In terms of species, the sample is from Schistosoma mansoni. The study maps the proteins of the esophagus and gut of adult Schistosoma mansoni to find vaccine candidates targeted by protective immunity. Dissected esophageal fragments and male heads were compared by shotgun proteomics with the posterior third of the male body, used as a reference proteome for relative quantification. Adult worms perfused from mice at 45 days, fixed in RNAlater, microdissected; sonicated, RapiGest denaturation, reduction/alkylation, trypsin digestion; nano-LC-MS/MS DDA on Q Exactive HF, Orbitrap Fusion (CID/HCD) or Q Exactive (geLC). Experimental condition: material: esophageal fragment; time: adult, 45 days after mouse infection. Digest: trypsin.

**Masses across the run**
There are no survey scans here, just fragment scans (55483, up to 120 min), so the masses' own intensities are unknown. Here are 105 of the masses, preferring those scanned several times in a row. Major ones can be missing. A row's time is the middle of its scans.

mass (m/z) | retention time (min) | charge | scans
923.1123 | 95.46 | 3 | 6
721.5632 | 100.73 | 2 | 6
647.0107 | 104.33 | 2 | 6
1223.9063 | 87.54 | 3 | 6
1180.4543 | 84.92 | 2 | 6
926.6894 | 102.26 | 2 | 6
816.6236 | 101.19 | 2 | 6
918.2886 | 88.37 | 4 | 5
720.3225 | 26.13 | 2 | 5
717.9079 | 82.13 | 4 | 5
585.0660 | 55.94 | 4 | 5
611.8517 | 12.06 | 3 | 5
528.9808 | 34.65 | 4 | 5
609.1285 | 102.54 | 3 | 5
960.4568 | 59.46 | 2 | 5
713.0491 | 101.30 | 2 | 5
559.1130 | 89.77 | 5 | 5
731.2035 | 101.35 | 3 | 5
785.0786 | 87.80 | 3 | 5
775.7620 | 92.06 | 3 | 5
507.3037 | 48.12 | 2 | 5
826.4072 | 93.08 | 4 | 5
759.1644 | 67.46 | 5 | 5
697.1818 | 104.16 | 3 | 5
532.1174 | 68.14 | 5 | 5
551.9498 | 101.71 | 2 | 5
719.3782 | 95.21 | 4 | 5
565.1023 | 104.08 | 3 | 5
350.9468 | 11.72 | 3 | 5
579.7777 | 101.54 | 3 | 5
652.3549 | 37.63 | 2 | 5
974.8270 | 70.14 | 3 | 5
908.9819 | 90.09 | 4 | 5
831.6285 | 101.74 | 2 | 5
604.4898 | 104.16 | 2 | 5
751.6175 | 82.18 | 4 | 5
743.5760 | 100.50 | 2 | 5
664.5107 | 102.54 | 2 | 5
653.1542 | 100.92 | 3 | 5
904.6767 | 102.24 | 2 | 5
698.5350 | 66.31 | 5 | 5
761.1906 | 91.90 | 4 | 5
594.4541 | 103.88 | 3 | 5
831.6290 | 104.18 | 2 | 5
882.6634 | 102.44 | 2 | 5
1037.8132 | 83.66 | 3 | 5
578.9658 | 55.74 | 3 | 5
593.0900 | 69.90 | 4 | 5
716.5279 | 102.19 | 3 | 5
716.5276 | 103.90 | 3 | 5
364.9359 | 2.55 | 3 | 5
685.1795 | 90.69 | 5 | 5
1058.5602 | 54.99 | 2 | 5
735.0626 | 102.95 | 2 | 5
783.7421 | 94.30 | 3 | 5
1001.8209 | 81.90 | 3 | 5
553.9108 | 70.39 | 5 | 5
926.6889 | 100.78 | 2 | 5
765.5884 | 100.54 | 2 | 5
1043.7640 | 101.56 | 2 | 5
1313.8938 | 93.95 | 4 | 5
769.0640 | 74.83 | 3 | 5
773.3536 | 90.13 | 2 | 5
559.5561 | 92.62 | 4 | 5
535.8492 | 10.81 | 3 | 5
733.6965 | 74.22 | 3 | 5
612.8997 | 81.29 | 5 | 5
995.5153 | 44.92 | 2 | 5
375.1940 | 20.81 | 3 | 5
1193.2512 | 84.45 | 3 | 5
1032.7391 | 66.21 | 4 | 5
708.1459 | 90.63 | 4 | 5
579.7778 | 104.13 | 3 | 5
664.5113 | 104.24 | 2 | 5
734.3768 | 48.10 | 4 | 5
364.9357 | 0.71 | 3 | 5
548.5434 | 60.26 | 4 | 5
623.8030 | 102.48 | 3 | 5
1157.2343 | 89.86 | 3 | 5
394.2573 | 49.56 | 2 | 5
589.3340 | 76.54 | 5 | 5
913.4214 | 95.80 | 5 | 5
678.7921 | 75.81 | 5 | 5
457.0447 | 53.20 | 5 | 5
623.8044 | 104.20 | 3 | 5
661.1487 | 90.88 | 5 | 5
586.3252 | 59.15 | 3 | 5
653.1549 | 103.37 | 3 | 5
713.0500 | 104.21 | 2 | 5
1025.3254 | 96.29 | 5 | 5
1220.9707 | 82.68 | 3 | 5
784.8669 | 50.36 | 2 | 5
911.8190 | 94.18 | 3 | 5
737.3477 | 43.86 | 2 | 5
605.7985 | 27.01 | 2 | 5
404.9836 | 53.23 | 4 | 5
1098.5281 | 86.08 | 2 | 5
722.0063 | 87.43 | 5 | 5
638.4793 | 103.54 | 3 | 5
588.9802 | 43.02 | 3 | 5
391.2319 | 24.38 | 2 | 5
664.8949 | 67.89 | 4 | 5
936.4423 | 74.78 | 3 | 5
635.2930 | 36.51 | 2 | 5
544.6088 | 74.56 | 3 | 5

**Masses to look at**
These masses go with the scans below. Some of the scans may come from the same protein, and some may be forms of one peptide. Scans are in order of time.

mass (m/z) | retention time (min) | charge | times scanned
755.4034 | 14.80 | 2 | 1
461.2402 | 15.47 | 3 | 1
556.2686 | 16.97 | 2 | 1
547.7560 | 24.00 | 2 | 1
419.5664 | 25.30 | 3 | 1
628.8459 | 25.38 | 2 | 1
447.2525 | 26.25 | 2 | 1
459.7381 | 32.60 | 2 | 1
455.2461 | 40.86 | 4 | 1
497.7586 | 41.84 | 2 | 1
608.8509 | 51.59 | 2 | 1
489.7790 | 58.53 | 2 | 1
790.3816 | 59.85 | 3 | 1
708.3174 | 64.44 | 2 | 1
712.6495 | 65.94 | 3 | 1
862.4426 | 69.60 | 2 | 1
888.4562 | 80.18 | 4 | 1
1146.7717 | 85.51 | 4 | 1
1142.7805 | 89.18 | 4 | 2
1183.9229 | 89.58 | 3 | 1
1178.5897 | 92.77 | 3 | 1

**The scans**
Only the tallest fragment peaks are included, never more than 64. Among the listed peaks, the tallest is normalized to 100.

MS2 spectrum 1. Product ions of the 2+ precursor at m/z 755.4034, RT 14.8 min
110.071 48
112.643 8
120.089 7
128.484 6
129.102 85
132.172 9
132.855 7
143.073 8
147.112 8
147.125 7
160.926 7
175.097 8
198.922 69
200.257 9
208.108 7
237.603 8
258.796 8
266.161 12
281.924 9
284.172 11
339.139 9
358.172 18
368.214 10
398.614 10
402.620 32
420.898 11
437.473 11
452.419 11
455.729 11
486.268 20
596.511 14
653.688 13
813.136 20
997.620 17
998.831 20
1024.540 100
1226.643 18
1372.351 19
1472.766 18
Best candidate: KNDKPETQTAIHK 90%
Peak assignments:
110.071 48 imm. H
112.643 8 none
120.089 7 none
128.484 6 none
129.102 85 y1-H2O
132.172 9 none
132.855 7 none
143.073 8 none
147.112 8 y1
147.125 7 none
160.926 7 none
175.097 8 none
198.922 69 none
200.257 9 none
208.108 7 none
237.603 8 none
258.796 8 none
266.161 12 y2-H2O
281.924 9 none
284.172 11 y2
339.139 9 none
358.172 18 b3
368.214 10 none
398.614 10 none
402.620 32 none
420.898 11 none
437.473 11 none
452.419 11 none
455.729 11 y8-NH3^2
486.268 20 b4
596.511 14 none
653.688 13 none
813.136 20 none
997.620 17 none
998.831 20 none
1024.540 100 y9
1226.643 18 b11
1372.351 19 none
1472.766 18 none

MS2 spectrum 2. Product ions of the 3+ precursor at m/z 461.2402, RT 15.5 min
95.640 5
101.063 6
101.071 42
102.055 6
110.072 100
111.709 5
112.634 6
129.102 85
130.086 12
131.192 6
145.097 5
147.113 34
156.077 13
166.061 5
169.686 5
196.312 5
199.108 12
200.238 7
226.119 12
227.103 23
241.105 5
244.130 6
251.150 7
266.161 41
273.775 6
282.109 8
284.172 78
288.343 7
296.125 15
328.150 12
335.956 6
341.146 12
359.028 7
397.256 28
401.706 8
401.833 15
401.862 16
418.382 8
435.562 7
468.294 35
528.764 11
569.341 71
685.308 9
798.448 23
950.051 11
Best candidate: NDKPETQTAIHK 99%
Peak assignments:
95.640 5 none
101.063 6 none
101.071 42 imm. Q
102.055 6 imm. E
110.072 100 imm. H
111.709 5 none
112.634 6 none
129.102 85 y1-H2O
130.086 12 y1-NH3
131.192 6 none
145.097 5 none
147.113 34 y1
156.077 13 none
166.061 5 none
169.686 5 none
196.312 5 none
199.108 12 internal PE-CO
200.238 7 none
226.119 12 none
227.103 23 internal PE
241.105 5 none
244.130 6 internal DK
251.150 7 internal IH
266.161 41 y2-H2O
273.775 6 none
282.109 8 none
284.172 78 y2
288.343 7 none
296.125 15 none
328.150 12 internal PET
335.956 6 none
341.146 12 b3-NH3
359.028 7 none
397.256 28 y3
401.706 8 none
401.833 15 none
401.862 16 none
418.382 8 none
435.562 7 none
468.294 35 y4
528.764 11 none
569.341 71 y5
685.308 9 none
798.448 23 y7
950.051 11 none

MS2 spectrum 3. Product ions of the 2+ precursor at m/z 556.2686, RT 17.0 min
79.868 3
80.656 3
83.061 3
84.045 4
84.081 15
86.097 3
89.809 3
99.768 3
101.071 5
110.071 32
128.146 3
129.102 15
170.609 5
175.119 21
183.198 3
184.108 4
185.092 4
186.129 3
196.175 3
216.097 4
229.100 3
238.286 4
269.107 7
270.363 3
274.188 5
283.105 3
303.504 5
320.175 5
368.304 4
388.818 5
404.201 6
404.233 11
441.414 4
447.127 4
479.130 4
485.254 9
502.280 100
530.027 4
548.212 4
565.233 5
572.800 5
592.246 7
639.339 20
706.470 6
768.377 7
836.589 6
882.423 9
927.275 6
Best candidate: QTNEHPMVR 99%
Peak assignments:
79.868 3 none
80.656 3 none
83.061 3 none
84.045 4 imm. E-H2O
84.081 15 none
86.097 3 none
89.809 3 none
99.768 3 none
101.071 5 a1
110.071 32 imm. H
128.146 3 none
129.102 15 none
170.609 5 none
175.119 21 y1
183.198 3 none
184.108 4 none
185.092 4 none
186.129 3 none
196.175 3 none
216.097 4 internal TN
229.100 3 internal PM
238.286 4 none
269.107 7 none
270.363 3 none
274.188 5 y2
283.105 3 none
303.504 5 none
320.175 5 y5^2
368.304 4 none
388.818 5 none
404.201 6 none
404.233 11 none
441.414 4 none
447.127 4 none
479.130 4 none
485.254 9 y4-NH3
502.280 100 y4
530.027 4 none
548.212 4 none
565.233 5 none
572.800 5 none
592.246 7 b5-H2O
639.339 20 y5
706.470 6 none
768.377 7 y6
836.589 6 none
882.423 9 y7
927.275 6 none

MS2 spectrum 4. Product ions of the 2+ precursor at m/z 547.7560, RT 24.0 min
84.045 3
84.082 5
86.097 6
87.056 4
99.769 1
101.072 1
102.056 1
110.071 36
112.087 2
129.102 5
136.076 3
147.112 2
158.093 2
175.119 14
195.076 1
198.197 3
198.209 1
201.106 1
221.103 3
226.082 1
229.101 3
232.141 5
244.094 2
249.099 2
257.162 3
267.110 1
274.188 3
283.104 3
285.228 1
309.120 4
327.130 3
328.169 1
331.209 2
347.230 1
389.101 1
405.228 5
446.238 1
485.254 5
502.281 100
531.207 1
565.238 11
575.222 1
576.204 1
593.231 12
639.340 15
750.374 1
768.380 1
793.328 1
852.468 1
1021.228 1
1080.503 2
Compared with scan 3, this peptide measures about 17.03 Da lighter. Recurring here: that scan's y1, y2, y4, y5 and y6.
Best candidate: (pyro)-QTNEHPMVR 99%
Peak assignments:
84.045 3 a1
84.082 5 none
86.097 6 none
87.056 4 imm. N
99.769 1 none
101.072 1 imm. Q
102.056 1 imm. E
110.071 36 imm. H
112.087 2 imm. R-NH3
129.102 5 none
136.076 3 none
147.112 2 none
158.093 2 y1-NH3
175.119 14 y1
195.076 1 b2-H2O
198.197 3 none
198.209 1 none
201.106 1 internal PM-CO
221.103 3 none
226.082 1 internal NE-H2O
229.101 3 internal PM
232.141 5 none
244.094 2 internal NE
249.099 2 internal EH-H2O
257.162 3 y2-NH3
267.110 1 internal EH
274.188 3 y2
283.104 3 none
285.228 1 none
309.120 4 b3-H2O
327.130 3 b3
328.169 1 internal PMV
331.209 2 none
347.230 1 none
389.101 1 none
405.228 5 y3
446.238 1 none
485.254 5 y4-NH3
502.281 100 y4
531.207 1 none
565.238 11 a5
575.222 1 b5-H2O
576.204 1 b5-NH3
593.231 12 b5
639.340 15 y5
750.374 1 y6-H2O
768.380 1 y6
793.328 1 none
852.468 1 none
1021.228 1 none
1080.503 2 none

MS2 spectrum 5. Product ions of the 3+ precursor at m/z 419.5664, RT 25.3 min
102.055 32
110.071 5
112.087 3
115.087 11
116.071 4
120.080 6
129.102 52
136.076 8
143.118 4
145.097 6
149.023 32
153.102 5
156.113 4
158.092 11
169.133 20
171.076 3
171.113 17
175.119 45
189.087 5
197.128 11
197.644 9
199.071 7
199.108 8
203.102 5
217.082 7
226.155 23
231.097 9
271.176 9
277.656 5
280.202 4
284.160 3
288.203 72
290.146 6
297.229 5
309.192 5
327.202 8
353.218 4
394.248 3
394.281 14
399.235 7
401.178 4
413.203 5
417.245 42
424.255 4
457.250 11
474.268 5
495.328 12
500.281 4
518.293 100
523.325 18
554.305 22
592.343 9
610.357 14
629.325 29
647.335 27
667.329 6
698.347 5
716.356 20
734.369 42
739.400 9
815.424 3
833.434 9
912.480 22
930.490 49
Best candidate: TPKPVSETELR 99%
Peak assignments:
102.055 32 imm. E
110.071 5 none
112.087 3 imm. R-NH3
115.087 11 none
116.071 4 none
120.080 6 none
129.102 52 none
136.076 8 none
143.118 4 none
145.097 6 none
149.023 32 none
153.102 5 none
156.113 4 none
158.092 11 y1-NH3
169.133 20 internal PV-CO
171.076 3 none
171.113 17 a2
175.119 45 y1
189.087 5 internal SE-CO
197.128 11 internal PV
197.644 9 none
199.071 7 internal SE-H2O
199.108 8 b2
203.102 5 internal ET-CO
217.082 7 internal SE
226.155 23 internal PK
231.097 9 internal ET
271.176 9 y2-NH3
277.656 5 none
280.202 4 none
284.160 3 internal PVS
288.203 72 y2
290.146 6 none
297.229 5 none
309.192 5 b3-H2O
327.202 8 b3
353.218 4 none
394.248 3 none
394.281 14 none
399.235 7 y3-H2O
401.178 4 none
413.203 5 internal PVSE
417.245 42 y3
424.255 4 b4
457.250 11 none
474.268 5 none
495.328 12 a5
500.281 4 y4-H2O
518.293 100 y4
523.325 18 b5
554.305 22 none
592.343 9 b6-H2O
610.357 14 b6
629.325 29 y5-H2O
647.335 27 y5
667.329 6 none
698.347 5 none
716.356 20 y6-H2O
734.369 42 y6
739.400 9 b7
815.424 3 y7-H2O
833.434 9 y7
912.480 22 y8-H2O
930.490 49 y8

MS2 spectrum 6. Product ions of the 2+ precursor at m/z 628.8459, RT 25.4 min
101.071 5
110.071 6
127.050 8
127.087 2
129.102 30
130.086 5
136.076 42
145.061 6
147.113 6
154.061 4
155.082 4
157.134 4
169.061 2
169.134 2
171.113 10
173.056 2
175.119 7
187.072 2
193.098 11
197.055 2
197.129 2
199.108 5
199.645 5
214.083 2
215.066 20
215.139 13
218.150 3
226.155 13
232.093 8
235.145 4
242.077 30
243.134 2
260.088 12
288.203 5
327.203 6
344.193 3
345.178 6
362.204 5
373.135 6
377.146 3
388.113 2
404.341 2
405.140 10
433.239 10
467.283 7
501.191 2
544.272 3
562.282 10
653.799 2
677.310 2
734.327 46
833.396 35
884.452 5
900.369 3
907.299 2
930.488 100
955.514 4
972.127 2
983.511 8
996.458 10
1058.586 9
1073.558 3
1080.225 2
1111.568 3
The same neutral mass as scan 5, at another charge and at about the same time. Shared peaks include scan 5's b2, b3, y1, y2 and y8.
Best candidate: TPKPVSETELR 90%
Peak assignments:
101.071 5 none
110.071 6 none
127.050 8 none
127.087 2 none
129.102 30 none
130.086 5 none
136.076 42 none
145.061 6 none
147.113 6 none
154.061 4 none
155.082 4 none
157.134 4 none
169.061 2 none
169.134 2 none
171.113 10 a2
173.056 2 none
175.119 7 y1
187.072 2 none
193.098 11 none
197.055 2 none
197.129 2 none
199.108 5 b2
199.645 5 none
214.083 2 none
215.066 20 none
215.139 13 none
218.150 3 none
226.155 13 none
232.093 8 none
235.145 4 none
242.077 30 none
243.134 2 none
260.088 12 none
288.203 5 y2
327.203 6 b3
344.193 3 none
345.178 6 none
362.204 5 none
373.135 6 none
377.146 3 none
388.113 2 none
404.341 2 none
405.140 10 none
433.239 10 none
467.283 7 none
501.191 2 none
544.272 3 none
562.282 10 none
653.799 2 none
677.310 2 none
734.327 46 none
833.396 35 none
884.452 5 none
900.369 3 none
907.299 2 none
930.488 100 y8
955.514 4 none
972.127 2 none
983.511 8 none
996.458 10 none
1058.586 9 y9
1073.558 3 none
1080.225 2 none
1111.568 3 none

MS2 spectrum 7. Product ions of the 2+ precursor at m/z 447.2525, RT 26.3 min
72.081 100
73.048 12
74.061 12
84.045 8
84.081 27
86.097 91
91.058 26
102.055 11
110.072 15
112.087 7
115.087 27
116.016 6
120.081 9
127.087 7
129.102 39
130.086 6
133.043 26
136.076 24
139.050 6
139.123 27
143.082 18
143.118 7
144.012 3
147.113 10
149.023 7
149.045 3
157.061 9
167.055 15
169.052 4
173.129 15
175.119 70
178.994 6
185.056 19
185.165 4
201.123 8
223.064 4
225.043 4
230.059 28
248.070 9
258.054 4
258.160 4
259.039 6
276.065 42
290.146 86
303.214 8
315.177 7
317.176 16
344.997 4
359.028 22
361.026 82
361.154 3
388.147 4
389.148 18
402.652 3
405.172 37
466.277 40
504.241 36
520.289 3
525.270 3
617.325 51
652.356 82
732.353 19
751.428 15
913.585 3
Best candidate: AAVWYKR 99%
Peak assignments:
72.081 100 imm. V
73.048 12 none
74.061 12 none
84.045 8 none
84.081 27 imm. K-NH3
86.097 91 none
91.058 26 none
102.055 11 none
110.072 15 none
112.087 7 imm. R-NH3
115.087 27 a2
116.016 6 none
120.081 9 none
127.087 7 none
129.102 39 none
130.086 6 none
133.043 26 none
136.076 24 imm. Y
139.050 6 none
139.123 27 none
143.082 18 b2
143.118 7 none
144.012 3 none
147.113 10 none
149.023 7 none
149.045 3 none
157.061 9 none
167.055 15 none
169.052 4 none
173.129 15 none
175.119 70 y1
178.994 6 none
185.056 19 none
185.165 4 none
201.123 8 none
223.064 4 none
225.043 4 none
230.059 28 none
248.070 9 none
258.054 4 none
258.160 4 none
259.039 6 none
276.065 42 none
290.146 86 none
303.214 8 y2
315.177 7 none
317.176 16 none
344.997 4 none
359.028 22 none
361.026 82 none
361.154 3 none
388.147 4 none
389.148 18 none
402.652 3 none
405.172 37 none
466.277 40 y3
504.241 36 none
520.289 3 none
525.270 3 none
617.325 51 none
652.356 82 y4
732.353 19 none
751.428 15 y5
913.585 3 none

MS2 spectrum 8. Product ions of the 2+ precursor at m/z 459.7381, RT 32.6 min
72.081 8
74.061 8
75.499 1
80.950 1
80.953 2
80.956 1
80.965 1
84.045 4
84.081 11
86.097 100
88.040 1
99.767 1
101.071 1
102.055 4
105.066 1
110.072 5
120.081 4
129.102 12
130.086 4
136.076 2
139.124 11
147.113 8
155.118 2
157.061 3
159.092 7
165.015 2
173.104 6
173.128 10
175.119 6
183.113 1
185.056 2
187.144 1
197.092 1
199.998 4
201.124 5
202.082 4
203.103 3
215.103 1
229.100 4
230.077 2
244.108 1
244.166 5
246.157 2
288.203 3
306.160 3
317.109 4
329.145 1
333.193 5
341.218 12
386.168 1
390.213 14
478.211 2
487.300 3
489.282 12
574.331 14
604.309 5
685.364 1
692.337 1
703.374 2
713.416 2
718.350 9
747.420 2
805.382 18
Best candidate: LSNDVGWK 99%
Peak assignments:
72.081 8 imm. V
74.061 8 none
75.499 1 none
80.950 1 none
80.953 2 none
80.956 1 none
80.965 1 none
84.045 4 none
84.081 11 imm. K-NH3
86.097 100 imm. L/I
88.040 1 imm. D
99.767 1 none
101.071 1 none
102.055 4 none
105.066 1 none
110.072 5 none
120.081 4 none
129.102 12 y1-H2O
130.086 4 y1-NH3
136.076 2 none
139.124 11 none
147.113 8 y1
155.118 2 none
157.061 3 none
159.092 7 imm. W
165.015 2 none
173.104 6 none
173.128 10 a2
175.119 6 none
183.113 1 b2-H2O
185.056 2 none
187.144 1 none
197.092 1 none
199.998 4 none
201.124 5 b2
202.082 4 internal SN
203.103 3 none
215.103 1 internal DV
229.100 4 none
230.077 2 internal ND
244.108 1 internal GW
244.166 5 none
246.157 2 none
288.203 3 none
306.160 3 none
317.109 4 internal SND
329.145 1 internal NDV
333.193 5 y2
341.218 12 none
386.168 1 internal NDVG
390.213 14 y3
478.211 2 none
487.300 3 none
489.282 12 y4
574.331 14 none
604.309 5 y5
685.364 1 none
692.337 1 none
703.374 2 none
713.416 2 none
718.350 9 y6
747.420 2 none
805.382 18 y7

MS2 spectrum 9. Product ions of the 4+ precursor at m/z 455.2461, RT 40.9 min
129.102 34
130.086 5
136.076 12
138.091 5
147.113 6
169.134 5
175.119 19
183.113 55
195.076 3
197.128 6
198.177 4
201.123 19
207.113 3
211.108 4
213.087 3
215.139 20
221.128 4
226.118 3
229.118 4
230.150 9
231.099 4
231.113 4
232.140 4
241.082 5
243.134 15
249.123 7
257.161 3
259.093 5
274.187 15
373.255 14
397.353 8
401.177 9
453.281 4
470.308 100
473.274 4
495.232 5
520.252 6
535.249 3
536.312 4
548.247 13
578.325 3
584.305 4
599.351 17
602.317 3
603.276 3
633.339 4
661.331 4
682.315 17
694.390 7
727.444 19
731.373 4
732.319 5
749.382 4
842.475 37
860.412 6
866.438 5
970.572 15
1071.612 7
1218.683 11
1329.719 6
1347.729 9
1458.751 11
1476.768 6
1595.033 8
Best candidate: EVLEEFTKDKEPVVR 99%
Peak assignments:
129.102 34 none
130.086 5 none
136.076 12 none
138.091 5 none
147.113 6 none
169.134 5 internal PV-CO
175.119 19 y1
183.113 55 none
195.076 3 none
197.128 6 internal PV
198.177 4 none
201.123 19 a2
207.113 3 none
211.108 4 b2-H2O
213.087 3 none
215.139 20 internal LE-CO
221.128 4 internal FT-CO
226.118 3 none
229.118 4 b2
230.150 9 internal TK
231.099 4 internal EE-CO
231.113 4 internal FT-H2O
232.140 4 none
241.082 5 internal EE-H2O
243.134 15 internal LE
249.123 7 internal FT
257.161 3 y2-NH3
259.093 5 internal EE
274.187 15 y2
373.255 14 y3
397.353 8 none
401.177 9 none
453.281 4 y4-NH3
470.308 100 y4
473.274 4 internal TKDK
495.232 5 none
520.252 6 none
535.249 3 none
536.312 4 y9^2
548.247 13 none
578.325 3 none
584.305 4 none
599.351 17 y5
602.317 3 none
603.276 3 none
633.339 4 none
661.331 4 none
682.315 17 none
694.390 7 none
727.444 19 y6
731.373 4 none
732.319 5 none
749.382 4 none
842.475 37 y7
860.412 6 none
866.438 5 none
970.572 15 y8
1071.612 7 y9
1218.683 11 y10
1329.719 6 y11-H2O
1347.729 9 y11
1458.751 11 y12-H2O
1476.768 6 y12
1595.033 8 none

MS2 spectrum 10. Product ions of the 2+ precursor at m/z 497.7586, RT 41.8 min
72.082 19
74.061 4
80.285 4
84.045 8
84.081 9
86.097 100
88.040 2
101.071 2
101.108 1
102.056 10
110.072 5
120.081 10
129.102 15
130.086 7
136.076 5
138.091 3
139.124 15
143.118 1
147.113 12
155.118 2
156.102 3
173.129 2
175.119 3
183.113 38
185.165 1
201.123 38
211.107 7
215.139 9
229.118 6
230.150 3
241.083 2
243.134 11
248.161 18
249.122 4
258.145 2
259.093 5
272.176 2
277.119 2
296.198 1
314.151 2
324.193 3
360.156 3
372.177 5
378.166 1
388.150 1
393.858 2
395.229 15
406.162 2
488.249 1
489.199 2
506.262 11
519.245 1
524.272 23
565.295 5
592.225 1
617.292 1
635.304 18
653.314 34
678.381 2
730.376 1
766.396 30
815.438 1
Against scan 9, the neutral mass is about 823.45 Da lighter. The peaks in common include that scan's b2. Moved by the same mass: that scan's y9 to 248.161 (y2 here), y10 to 395.229 (y3 here), y11 to 524.272 (y4 here), y12 to 653.314 (y5 here).
Best candidate: EVLEEFTK 99%
Peak assignments:
72.082 19 imm. V
74.061 4 imm. T
80.285 4 none
84.045 8 imm. E-H2O
84.081 9 imm. K-NH3
86.097 100 imm. L/I
88.040 2 none
101.071 2 none
101.108 1 imm. K
102.056 10 a1
110.072 5 none
120.081 10 imm. F
129.102 15 y1-H2O
130.086 7 y1-NH3
136.076 5 none
138.091 3 none
139.124 15 none
143.118 1 none
147.113 12 y1
155.118 2 none
156.102 3 none
173.129 2 none
175.119 3 none
183.113 38 none
185.165 1 none
201.123 38 a2
211.107 7 b2-H2O
215.139 9 internal LE-CO
229.118 6 b2
230.150 3 y2-H2O
241.083 2 internal EE-H2O
243.134 11 internal LE
248.161 18 y2
249.122 4 internal FT
258.145 2 none
259.093 5 internal EE
272.176 2 none
277.119 2 internal EF
296.198 1 none
314.151 2 none
324.193 3 b3-H2O
360.156 3 internal EFT-H2O
372.177 5 internal LEE
378.166 1 internal EFT
388.150 1 internal EEF-H2O
393.858 2 none
395.229 15 y3
406.162 2 internal EEF
488.249 1 none
489.199 2 none
506.262 11 y4-H2O
519.245 1 internal LEEF
524.272 23 y4
565.295 5 none
592.225 1 none
617.292 1 none
635.304 18 y5-H2O
653.314 34 y5
678.381 2 none
730.376 1 none
766.396 30 y6
815.438 1 none

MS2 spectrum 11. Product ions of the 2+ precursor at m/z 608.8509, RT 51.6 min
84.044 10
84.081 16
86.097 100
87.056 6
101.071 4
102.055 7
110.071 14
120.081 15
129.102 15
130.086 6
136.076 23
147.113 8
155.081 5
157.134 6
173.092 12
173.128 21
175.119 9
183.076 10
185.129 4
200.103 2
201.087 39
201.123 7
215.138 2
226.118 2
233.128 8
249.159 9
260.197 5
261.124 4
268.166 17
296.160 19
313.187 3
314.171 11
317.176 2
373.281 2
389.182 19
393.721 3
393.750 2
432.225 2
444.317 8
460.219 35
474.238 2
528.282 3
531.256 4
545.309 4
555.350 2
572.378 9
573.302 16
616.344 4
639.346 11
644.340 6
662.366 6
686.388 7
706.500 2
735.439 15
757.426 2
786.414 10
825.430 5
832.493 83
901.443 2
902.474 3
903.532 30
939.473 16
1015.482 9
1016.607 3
Best candidate: EAIAPYQAILK 99%
Peak assignments:
84.044 10 imm. E-H2O
84.081 16 imm. K-NH3
86.097 100 imm. L/I
87.056 6 none
101.071 4 imm. Q
102.055 7 a1
110.071 14 none
120.081 15 none
129.102 15 y1-H2O
130.086 6 y1-NH3
136.076 23 imm. Y
147.113 8 y1
155.081 5 none
157.134 6 internal AI-CO
173.092 12 a2
173.128 21 none
175.119 9 none
183.076 10 b2-H2O
185.129 4 internal AI
200.103 2 internal QA
201.087 39 b2
201.123 7 none
215.138 2 none
226.118 2 none
233.128 8 internal PY-CO
249.159 9 none
260.197 5 y2
261.124 4 internal PY
268.166 17 none
296.160 19 b3-H2O
313.187 3 internal QAI
314.171 11 b3
317.176 2 none
373.281 2 y3
389.182 19 internal PYQ
393.721 3 none
393.750 2 none
432.225 2 none
444.317 8 y4
460.219 35 internal APYQ
474.238 2 none
528.282 3 none
531.256 4 none
545.309 4 none
555.350 2 y5-NH3
572.378 9 y5
573.302 16 internal PYQAI
616.344 4 none
639.346 11 none
644.340 6 none
662.366 6 none
686.388 7 internal PYQAIL
706.500 2 none
735.439 15 y6
757.426 2 none
786.414 10 none
825.430 5 none
832.493 83 y7
901.443 2 none
902.474 3 none
903.532 30 y8
939.473 16 none
1015.482 9 none
1016.607 3 y9

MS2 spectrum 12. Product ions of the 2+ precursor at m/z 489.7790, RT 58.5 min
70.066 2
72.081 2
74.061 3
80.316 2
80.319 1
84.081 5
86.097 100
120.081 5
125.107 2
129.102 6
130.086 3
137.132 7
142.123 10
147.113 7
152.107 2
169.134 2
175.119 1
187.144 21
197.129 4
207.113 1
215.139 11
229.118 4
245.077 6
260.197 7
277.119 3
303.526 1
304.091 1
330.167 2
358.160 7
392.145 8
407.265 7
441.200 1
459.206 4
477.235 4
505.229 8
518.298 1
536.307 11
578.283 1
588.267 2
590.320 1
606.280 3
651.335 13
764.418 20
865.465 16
Best candidate: ITLDEFIK 99%
Peak assignments:
70.066 2 none
72.081 2 none
74.061 3 imm. T
80.316 2 none
80.319 1 none
84.081 5 imm. K-NH3
86.097 100 imm. L/I
120.081 5 imm. F
125.107 2 none
129.102 6 y1-H2O
130.086 3 y1-NH3
137.132 7 none
142.123 10 none
147.113 7 y1
152.107 2 none
169.134 2 none
175.119 1 none
187.144 21 a2
197.129 4 b2-H2O
207.113 1 none
215.139 11 b2
229.118 4 internal LD
245.077 6 internal DE
260.197 7 y2
277.119 3 internal EF
303.526 1 none
304.091 1 none
330.167 2 internal TLD
358.160 7 internal LDE
392.145 8 internal DEF
407.265 7 y3
441.200 1 none
459.206 4 internal TLDE
477.235 4 none
505.229 8 internal LDEF
518.298 1 y4-H2O
536.307 11 y4
578.283 1 none
588.267 2 none
590.320 1 none
606.280 3 none
651.335 13 y5
764.418 20 y6
865.465 16 y7

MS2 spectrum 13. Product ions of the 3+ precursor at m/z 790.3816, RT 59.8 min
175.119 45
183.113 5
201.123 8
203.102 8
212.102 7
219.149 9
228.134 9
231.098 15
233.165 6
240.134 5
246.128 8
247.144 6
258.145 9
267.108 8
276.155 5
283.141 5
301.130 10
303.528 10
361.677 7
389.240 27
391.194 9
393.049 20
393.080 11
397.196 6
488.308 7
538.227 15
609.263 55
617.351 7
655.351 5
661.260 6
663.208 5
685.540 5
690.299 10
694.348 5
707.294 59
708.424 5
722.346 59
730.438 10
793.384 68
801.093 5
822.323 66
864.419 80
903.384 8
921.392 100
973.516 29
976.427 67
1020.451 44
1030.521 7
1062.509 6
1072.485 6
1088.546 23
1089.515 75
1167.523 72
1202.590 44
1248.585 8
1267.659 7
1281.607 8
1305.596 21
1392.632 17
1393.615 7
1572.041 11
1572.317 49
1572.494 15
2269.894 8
Best candidate: HEAAEALAALSGC(cam)DGADIEVIEK 99%
Peak assignments:
175.119 45 none
183.113 5 none
201.123 8 none
203.102 8 none
212.102 7 none
219.149 9 none
228.134 9 none
231.098 15 none
233.165 6 none
240.134 5 none
246.128 8 none
247.144 6 none
258.145 9 y2-H2O
267.108 8 b2
276.155 5 y2
283.141 5 none
301.130 10 none
303.528 10 none
361.677 7 b7^2
389.240 27 y3
391.194 9 none
393.049 20 none
393.080 11 none
397.196 6 b8^2
488.308 7 y4
538.227 15 b5
609.263 55 b6
617.351 7 y5
655.351 5 none
661.260 6 none
663.208 5 none
685.540 5 none
690.299 10 none
694.348 5 a7
707.294 59 none
708.424 5 none
722.346 59 b7
730.438 10 y6
793.384 68 b8
801.093 5 none
822.323 66 none
864.419 80 b9
903.384 8 none
921.392 100 none
973.516 29 y9
976.427 67 none
1020.451 44 none
1030.521 7 none
1062.509 6 none
1072.485 6 none
1088.546 23 y10
1089.515 75 none
1167.523 72 none
1202.590 44 none
1248.585 8 y11
1267.659 7 none
1281.607 8 none
1305.596 21 y12
1392.632 17 y13
1393.615 7 none
1572.041 11 none
1572.317 49 none
1572.494 15 none
2269.894 8 none

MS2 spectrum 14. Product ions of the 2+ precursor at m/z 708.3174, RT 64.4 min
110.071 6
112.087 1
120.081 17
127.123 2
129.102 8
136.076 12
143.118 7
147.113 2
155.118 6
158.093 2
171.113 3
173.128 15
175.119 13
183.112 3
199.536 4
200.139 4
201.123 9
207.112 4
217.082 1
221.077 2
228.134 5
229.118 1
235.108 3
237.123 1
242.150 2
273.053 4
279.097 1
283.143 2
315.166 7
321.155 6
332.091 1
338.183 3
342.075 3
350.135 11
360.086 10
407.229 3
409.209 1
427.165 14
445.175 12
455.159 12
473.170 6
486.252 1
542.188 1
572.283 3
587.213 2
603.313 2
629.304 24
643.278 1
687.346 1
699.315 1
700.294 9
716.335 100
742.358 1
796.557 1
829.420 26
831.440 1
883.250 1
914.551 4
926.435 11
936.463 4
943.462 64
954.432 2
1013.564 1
Best candidate: C(pyrocam)ESINISGSFYR 75%; or another sequence or form 25%
Peak assignments:
110.071 6 none
112.087 1 imm. R-NH3
120.081 17 imm. F
127.123 2 none
129.102 8 none
136.076 12 imm. Y
143.118 7 none
147.113 2 none
155.118 6 none
158.093 2 y1-NH3
171.113 3 none
173.128 15 internal SI-CO
175.119 13 y1
183.112 3 internal SI-H2O
199.536 4 none
200.139 4 internal IN-CO
201.123 9 internal SI
207.112 4 internal SF-CO
217.082 1 internal ES
221.077 2 none
228.134 5 internal IN
229.118 1 none
235.108 3 internal SF
237.123 1 none
242.150 2 none
273.053 4 b2
279.097 1 none
283.143 2 none
315.166 7 internal SIN
321.155 6 y2-NH3
332.091 1 a3
338.183 3 y2
342.075 3 b3-H2O
350.135 11 none
360.086 10 b3
407.229 3 none
409.209 1 none
427.165 14 none
445.175 12 a4
455.159 12 b4-H2O
473.170 6 b4
486.252 1 none
542.188 1 none
572.283 3 y4
587.213 2 b5
603.313 2 none
629.304 24 y5
643.278 1 none
687.346 1 none
699.315 1 precursor-H2O^2
700.294 9 b6
716.335 100 y6
742.358 1 none
796.557 1 none
829.420 26 y7
831.440 1 none
883.250 1 none
914.551 4 none
926.435 11 y8-NH3
936.463 4 none
943.462 64 y8
954.432 2 none
1013.564 1 none

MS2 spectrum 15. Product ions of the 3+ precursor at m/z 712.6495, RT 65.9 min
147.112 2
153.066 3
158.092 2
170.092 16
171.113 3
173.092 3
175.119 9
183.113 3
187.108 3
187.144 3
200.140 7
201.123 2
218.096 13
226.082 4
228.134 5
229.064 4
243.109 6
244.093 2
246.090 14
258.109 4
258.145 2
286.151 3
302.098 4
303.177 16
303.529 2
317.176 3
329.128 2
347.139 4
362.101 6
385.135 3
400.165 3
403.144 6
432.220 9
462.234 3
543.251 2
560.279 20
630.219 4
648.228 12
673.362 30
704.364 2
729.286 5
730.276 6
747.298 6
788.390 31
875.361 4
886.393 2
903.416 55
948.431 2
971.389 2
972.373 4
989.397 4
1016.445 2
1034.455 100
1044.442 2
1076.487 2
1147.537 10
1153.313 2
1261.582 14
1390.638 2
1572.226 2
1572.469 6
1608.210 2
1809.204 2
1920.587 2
Best candidate: NMTADDVQNIMDDIQEQR 99%
Peak assignments:
147.112 2 none
153.066 3 none
158.092 2 y1-NH3
170.092 16 none
171.113 3 none
173.092 3 internal TA
175.119 9 y1
183.113 3 none
187.108 3 none
187.144 3 none
200.140 7 internal VQ-CO
201.123 2 none
218.096 13 a2
226.082 4 none
228.134 5 internal VQ
229.064 4 b2-NH3
243.109 6 internal QN
244.093 2 none
246.090 14 b2
258.109 4 internal QE
258.145 2 none
286.151 3 y2-NH3
302.098 4 internal ADD
303.177 16 y2
303.529 2 none
317.176 3 none
329.128 2 b3-H2O
347.139 4 b3
362.101 6 internal MDD
385.135 3 none
400.165 3 b4-H2O
403.144 6 internal TADD
432.220 9 y3
462.234 3 none
543.251 2 y4-NH3
560.279 20 y4
630.219 4 b6-H2O
648.228 12 b6
673.362 30 y5
704.364 2 none
729.286 5 b7-H2O
730.276 6 b7-NH3
747.298 6 b7
788.390 31 y6
875.361 4 b8
886.393 2 y7-NH3
903.416 55 y7
948.431 2 none
971.389 2 b9-H2O
972.373 4 b9-NH3
989.397 4 b9
1016.445 2 y8-H2O
1034.455 100 y8
1044.442 2 none
1076.487 2 none
1147.537 10 y9
1153.313 2 none
1261.582 14 y10
1390.638 2 none
1572.226 2 none
1572.469 6 none
1608.210 2 none
1809.204 2 none
1920.587 2 none
Further peaks fit a co-eluting peptide: AVIGEAYMLNQDEELWEK/3 at m/z 713.34, with y1 147.112, b2 171.113, y3 462.234, b7 704.364, y7 948.431, y8 1076.487

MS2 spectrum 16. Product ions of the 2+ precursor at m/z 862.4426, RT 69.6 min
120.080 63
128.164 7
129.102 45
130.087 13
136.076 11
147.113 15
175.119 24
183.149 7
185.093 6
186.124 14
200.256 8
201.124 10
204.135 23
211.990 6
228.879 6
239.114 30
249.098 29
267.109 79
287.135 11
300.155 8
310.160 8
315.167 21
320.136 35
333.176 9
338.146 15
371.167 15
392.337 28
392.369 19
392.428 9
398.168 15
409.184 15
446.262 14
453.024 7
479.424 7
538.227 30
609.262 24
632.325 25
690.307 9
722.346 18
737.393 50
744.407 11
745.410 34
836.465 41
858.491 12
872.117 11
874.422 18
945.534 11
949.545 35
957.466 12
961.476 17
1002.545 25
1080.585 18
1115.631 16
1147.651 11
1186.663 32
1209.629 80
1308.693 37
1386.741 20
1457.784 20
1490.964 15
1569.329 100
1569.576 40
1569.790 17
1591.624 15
Best candidate: HEAAEALGSILGELEGK 90%
Peak assignments:
120.080 63 none
128.164 7 none
129.102 45 y1-H2O
130.087 13 y1-NH3
136.076 11 none
147.113 15 y1
175.119 24 none
183.149 7 none
185.093 6 none
186.124 14 y2-H2O
200.256 8 none
201.124 10 internal SI
204.135 23 y2
211.990 6 none
228.879 6 none
239.114 30 a2
249.098 29 b2-H2O
267.109 79 b2
287.135 11 none
300.155 8 internal LGE
310.160 8 none
315.167 21 y3-H2O
320.136 35 b3-H2O
333.176 9 y3
338.146 15 b3
371.167 15 none
392.337 28 none
392.369 19 none
392.428 9 none
398.168 15 none
409.184 15 b4
446.262 14 y4
453.024 7 none
479.424 7 none
538.227 30 b5
609.262 24 b6
632.325 25 y6
690.307 9 none
722.346 18 b7
737.393 50 none
744.407 11 none
745.410 34 y7
836.465 41 none
858.491 12 y8
872.117 11 none
874.422 18 none
945.534 11 y9
949.545 35 none
957.466 12 none
961.476 17 b10-H2O
1002.545 25 y10
1080.585 18 none
1115.631 16 y11
1147.651 11 none
1186.663 32 y12
1209.629 80 none
1308.693 37 none
1386.741 20 y14
1457.784 20 y15
1490.964 15 none
1569.329 100 none
1569.576 40 none
1569.790 17 y16-NH3
1591.624 15 none

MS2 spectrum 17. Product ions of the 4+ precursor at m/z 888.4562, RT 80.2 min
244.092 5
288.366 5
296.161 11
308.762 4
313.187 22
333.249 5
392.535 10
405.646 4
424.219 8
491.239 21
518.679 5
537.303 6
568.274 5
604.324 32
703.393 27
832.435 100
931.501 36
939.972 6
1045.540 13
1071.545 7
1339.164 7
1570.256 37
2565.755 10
Best candidate: QLAQIDGTLNTIDSHIEALENAGTNVEVLNAMR 60%; or another sequence or form 40%
Peak assignments:
244.092 5 internal EN
288.366 5 none
296.161 11 b3-NH3
308.762 4 none
313.187 22 b3
333.249 5 none
392.535 10 none
405.646 4 none
424.219 8 b4-NH3
491.239 21 y4
518.679 5 none
537.303 6 b5-NH3
568.274 5 none
604.324 32 y5
703.393 27 y6
832.435 100 y7
931.501 36 y8
939.972 6 none
1045.540 13 y9
1071.545 7 none
1339.164 7 none
1570.256 37 none
2565.755 10 none

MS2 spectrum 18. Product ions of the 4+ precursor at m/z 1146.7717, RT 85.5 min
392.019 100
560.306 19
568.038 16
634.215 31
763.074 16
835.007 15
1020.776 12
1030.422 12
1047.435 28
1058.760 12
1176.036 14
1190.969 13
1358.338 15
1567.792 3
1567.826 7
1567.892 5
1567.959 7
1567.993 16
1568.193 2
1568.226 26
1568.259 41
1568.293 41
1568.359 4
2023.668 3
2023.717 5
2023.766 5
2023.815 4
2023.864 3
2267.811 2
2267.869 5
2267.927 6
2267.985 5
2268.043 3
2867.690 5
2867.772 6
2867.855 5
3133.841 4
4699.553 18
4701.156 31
Best candidate: DTC(cam)QEISNVISTPM(ox)GLNADYDEDDLLRELEELEAEGVEQK 60%; or another sequence or form 40%
Peak assignments:
392.019 100 none
560.306 19 y5
568.038 16 none
634.215 31 b5
763.074 16 none
835.007 15 none
1020.776 12 none
1030.422 12 b9-NH3
1047.435 28 b9
1058.760 12 none
1176.036 14 none
1190.969 13 none
1358.338 15 none
1567.792 3 none
1567.826 7 none
1567.892 5 none
1567.959 7 none
1567.993 16 none
1568.193 2 none
1568.226 26 none
1568.259 41 none
1568.293 41 none
1568.359 4 none
2023.668 3 none
2023.717 5 none
2023.766 5 none
2023.815 4 none
2023.864 3 none
2267.811 2 none
2267.869 5 none
2267.927 6 none
2267.985 5 none
2268.043 3 none
2867.690 5 none
2867.772 6 none
2867.855 5 none
3133.841 4 none
4699.553 18 none
4701.156 31 none

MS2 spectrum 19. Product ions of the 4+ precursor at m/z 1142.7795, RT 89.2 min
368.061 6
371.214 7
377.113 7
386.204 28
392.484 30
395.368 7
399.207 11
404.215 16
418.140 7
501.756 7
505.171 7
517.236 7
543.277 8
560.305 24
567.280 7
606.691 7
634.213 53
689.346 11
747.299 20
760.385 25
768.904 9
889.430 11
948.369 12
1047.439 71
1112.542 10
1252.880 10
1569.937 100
Best candidate: DTC(cam)QEISNVISTPMGLNADYDEDDLLRELEELEAEGVEQK 90%
Peak assignments:
368.061 6 none
371.214 7 none
377.113 7 b3
386.204 28 y3-H2O
392.484 30 none
395.368 7 none
399.207 11 internal PMGL
404.215 16 y3
418.140 7 internal C(cam)QE
501.756 7 y9^2
505.171 7 b4
517.236 7 none
543.277 8 y5-NH3
560.305 24 y5
567.280 7 none
606.691 7 none
634.213 53 b5
689.346 11 y6
747.299 20 b6
760.385 25 y7
768.904 9 none
889.430 11 y8
948.369 12 b8
1047.439 71 b9
1112.542 10 none
1252.880 10 none
1569.937 100 none

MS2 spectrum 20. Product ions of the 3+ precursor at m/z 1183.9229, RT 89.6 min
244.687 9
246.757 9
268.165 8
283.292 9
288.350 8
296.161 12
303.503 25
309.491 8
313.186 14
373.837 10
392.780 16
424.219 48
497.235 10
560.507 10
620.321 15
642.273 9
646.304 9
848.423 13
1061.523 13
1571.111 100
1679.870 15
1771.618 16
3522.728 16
Best candidate: (pyro)-QLAQIDGTLNTIDSHIEALENAGTNVEVLNAM(ox)R 60%; or another sequence or form 40%
Peak assignments:
244.687 9 none
246.757 9 none
268.165 8 a3
283.292 9 none
288.350 8 none
296.161 12 b3
303.503 25 none
309.491 8 none
313.186 14 internal LAQ
373.837 10 none
392.780 16 none
424.219 48 b4
497.235 10 none
560.507 10 none
620.321 15 y5
642.273 9 none
646.304 9 none
848.423 13 y7
1061.523 13 y9
1571.111 100 none
1679.870 15 none
1771.618 16 none
3522.728 16 none

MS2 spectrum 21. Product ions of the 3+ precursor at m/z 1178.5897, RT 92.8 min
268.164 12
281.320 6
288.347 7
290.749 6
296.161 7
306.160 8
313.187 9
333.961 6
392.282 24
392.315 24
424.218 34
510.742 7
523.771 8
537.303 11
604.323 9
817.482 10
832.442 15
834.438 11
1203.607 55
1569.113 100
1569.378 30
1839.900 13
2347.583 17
Best candidate: (pyro)-QLAQIDGTLNTIDSHIEALENAGTNVEVLNAMR 60%; or another sequence or form 40%
Peak assignments:
268.164 12 a3
281.320 6 none
288.347 7 none
290.749 6 none
296.161 7 b3
306.160 8 y2
313.187 9 internal LAQ
333.961 6 none
392.282 24 none
392.315 24 none
424.218 34 b4
510.742 7 none
523.771 8 none
537.303 11 b5
604.323 9 y5
817.482 10 none
832.442 15 y7
834.438 11 none
1203.607 55 y11
1569.113 100 none
1569.378 30 none
1839.900 13 none
2347.583 17 none

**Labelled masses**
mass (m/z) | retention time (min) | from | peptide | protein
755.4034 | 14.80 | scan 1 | KNDKPETQTAIHK | Snf7-related (G4VK88)
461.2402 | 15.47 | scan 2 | NDKPETQTAIHK | Snf7-related (G4VK88)
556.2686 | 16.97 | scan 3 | QTNEHPMVR | dohh
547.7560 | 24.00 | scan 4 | (pyro)-QTNEHPMVR | dohh
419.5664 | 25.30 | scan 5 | TPKPVSETELR | dohh
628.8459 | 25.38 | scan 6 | TPKPVSETELR | dohh
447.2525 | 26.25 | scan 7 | AAVWYKR | Large ribosomal subunit protein uL13 (G4VQW2)
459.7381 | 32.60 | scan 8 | LSNDVGWK | Large ribosomal subunit protein uL13 (G4VQW2)
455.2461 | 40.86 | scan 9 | EVLEEFTKDKEPVVR | dohh
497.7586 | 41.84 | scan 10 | EVLEEFTK | dohh
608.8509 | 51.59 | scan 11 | EAIAPYQAILK | Large ribosomal subunit protein uL13 (G4VQW2)
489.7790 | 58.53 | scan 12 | ITLDEFIK | Putative radical sam proteins (A0A3Q0KP73)
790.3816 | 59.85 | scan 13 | HEAAEALAALSGC(cam)DGADIEVIEK | dohh
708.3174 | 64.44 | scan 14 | C(pyrocam)ESINISGSFYR (uncertain) | Large ribosomal subunit protein uL13 (G4VQW2), if the peptide is right
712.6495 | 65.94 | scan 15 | NMTADDVQNIMDDIQEQR | Snf7-related (G4VK88)
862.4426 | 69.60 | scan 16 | HEAAEALGSILGELEGK | dohh
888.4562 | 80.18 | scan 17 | QLAQIDGTLNTIDSHIEALENAGTNVEVLNAMR (uncertain) | Snf7-related (G4VK88), if the peptide is right
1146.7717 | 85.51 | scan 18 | DTC(cam)QEISNVISTPM(ox)GLNADYDEDDLLRELEELEAEGVEQK (uncertain) | Snf7-related (G4VK88), if the peptide is right
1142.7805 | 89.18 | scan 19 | DTC(cam)QEISNVISTPMGLNADYDEDDLLRELEELEAEGVEQK | Snf7-related (G4VK88)
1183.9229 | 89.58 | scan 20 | (pyro)-QLAQIDGTLNTIDSHIEALENAGTNVEVLNAM(ox)R (uncertain) | Snf7-related (G4VK88), if the peptide is right
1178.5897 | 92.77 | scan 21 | (pyro)-QLAQIDGTLNTIDSHIEALENAGTNVEVLNAMR (uncertain) | Snf7-related (G4VK88), if the peptide is right

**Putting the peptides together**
- Scans 1, 2, 15 and 19: 4 peptides of Snf7-related (G4VK88). These scans cover residues 12-24 and 118-175 of its 218 residues. Scans 17, 18, 20 and 21 may belong here too.
- Scans 3, 4, 5, 6, 9, 10, 13 and 16: 6 peptides of Deoxyhypusine hydroxylase (dohh, G4VSX8). These scans cover residues 2-12, 100-122, 272-297 and 317-331 of its 358 residues.
- Scans 7, 8 and 11: 3 peptides of Large ribosomal subunit protein uL13 (G4VQW2). These scans cover residues 142-149, 165-171 and 188-198 of its 203 residues. Scan 14 may belong here too.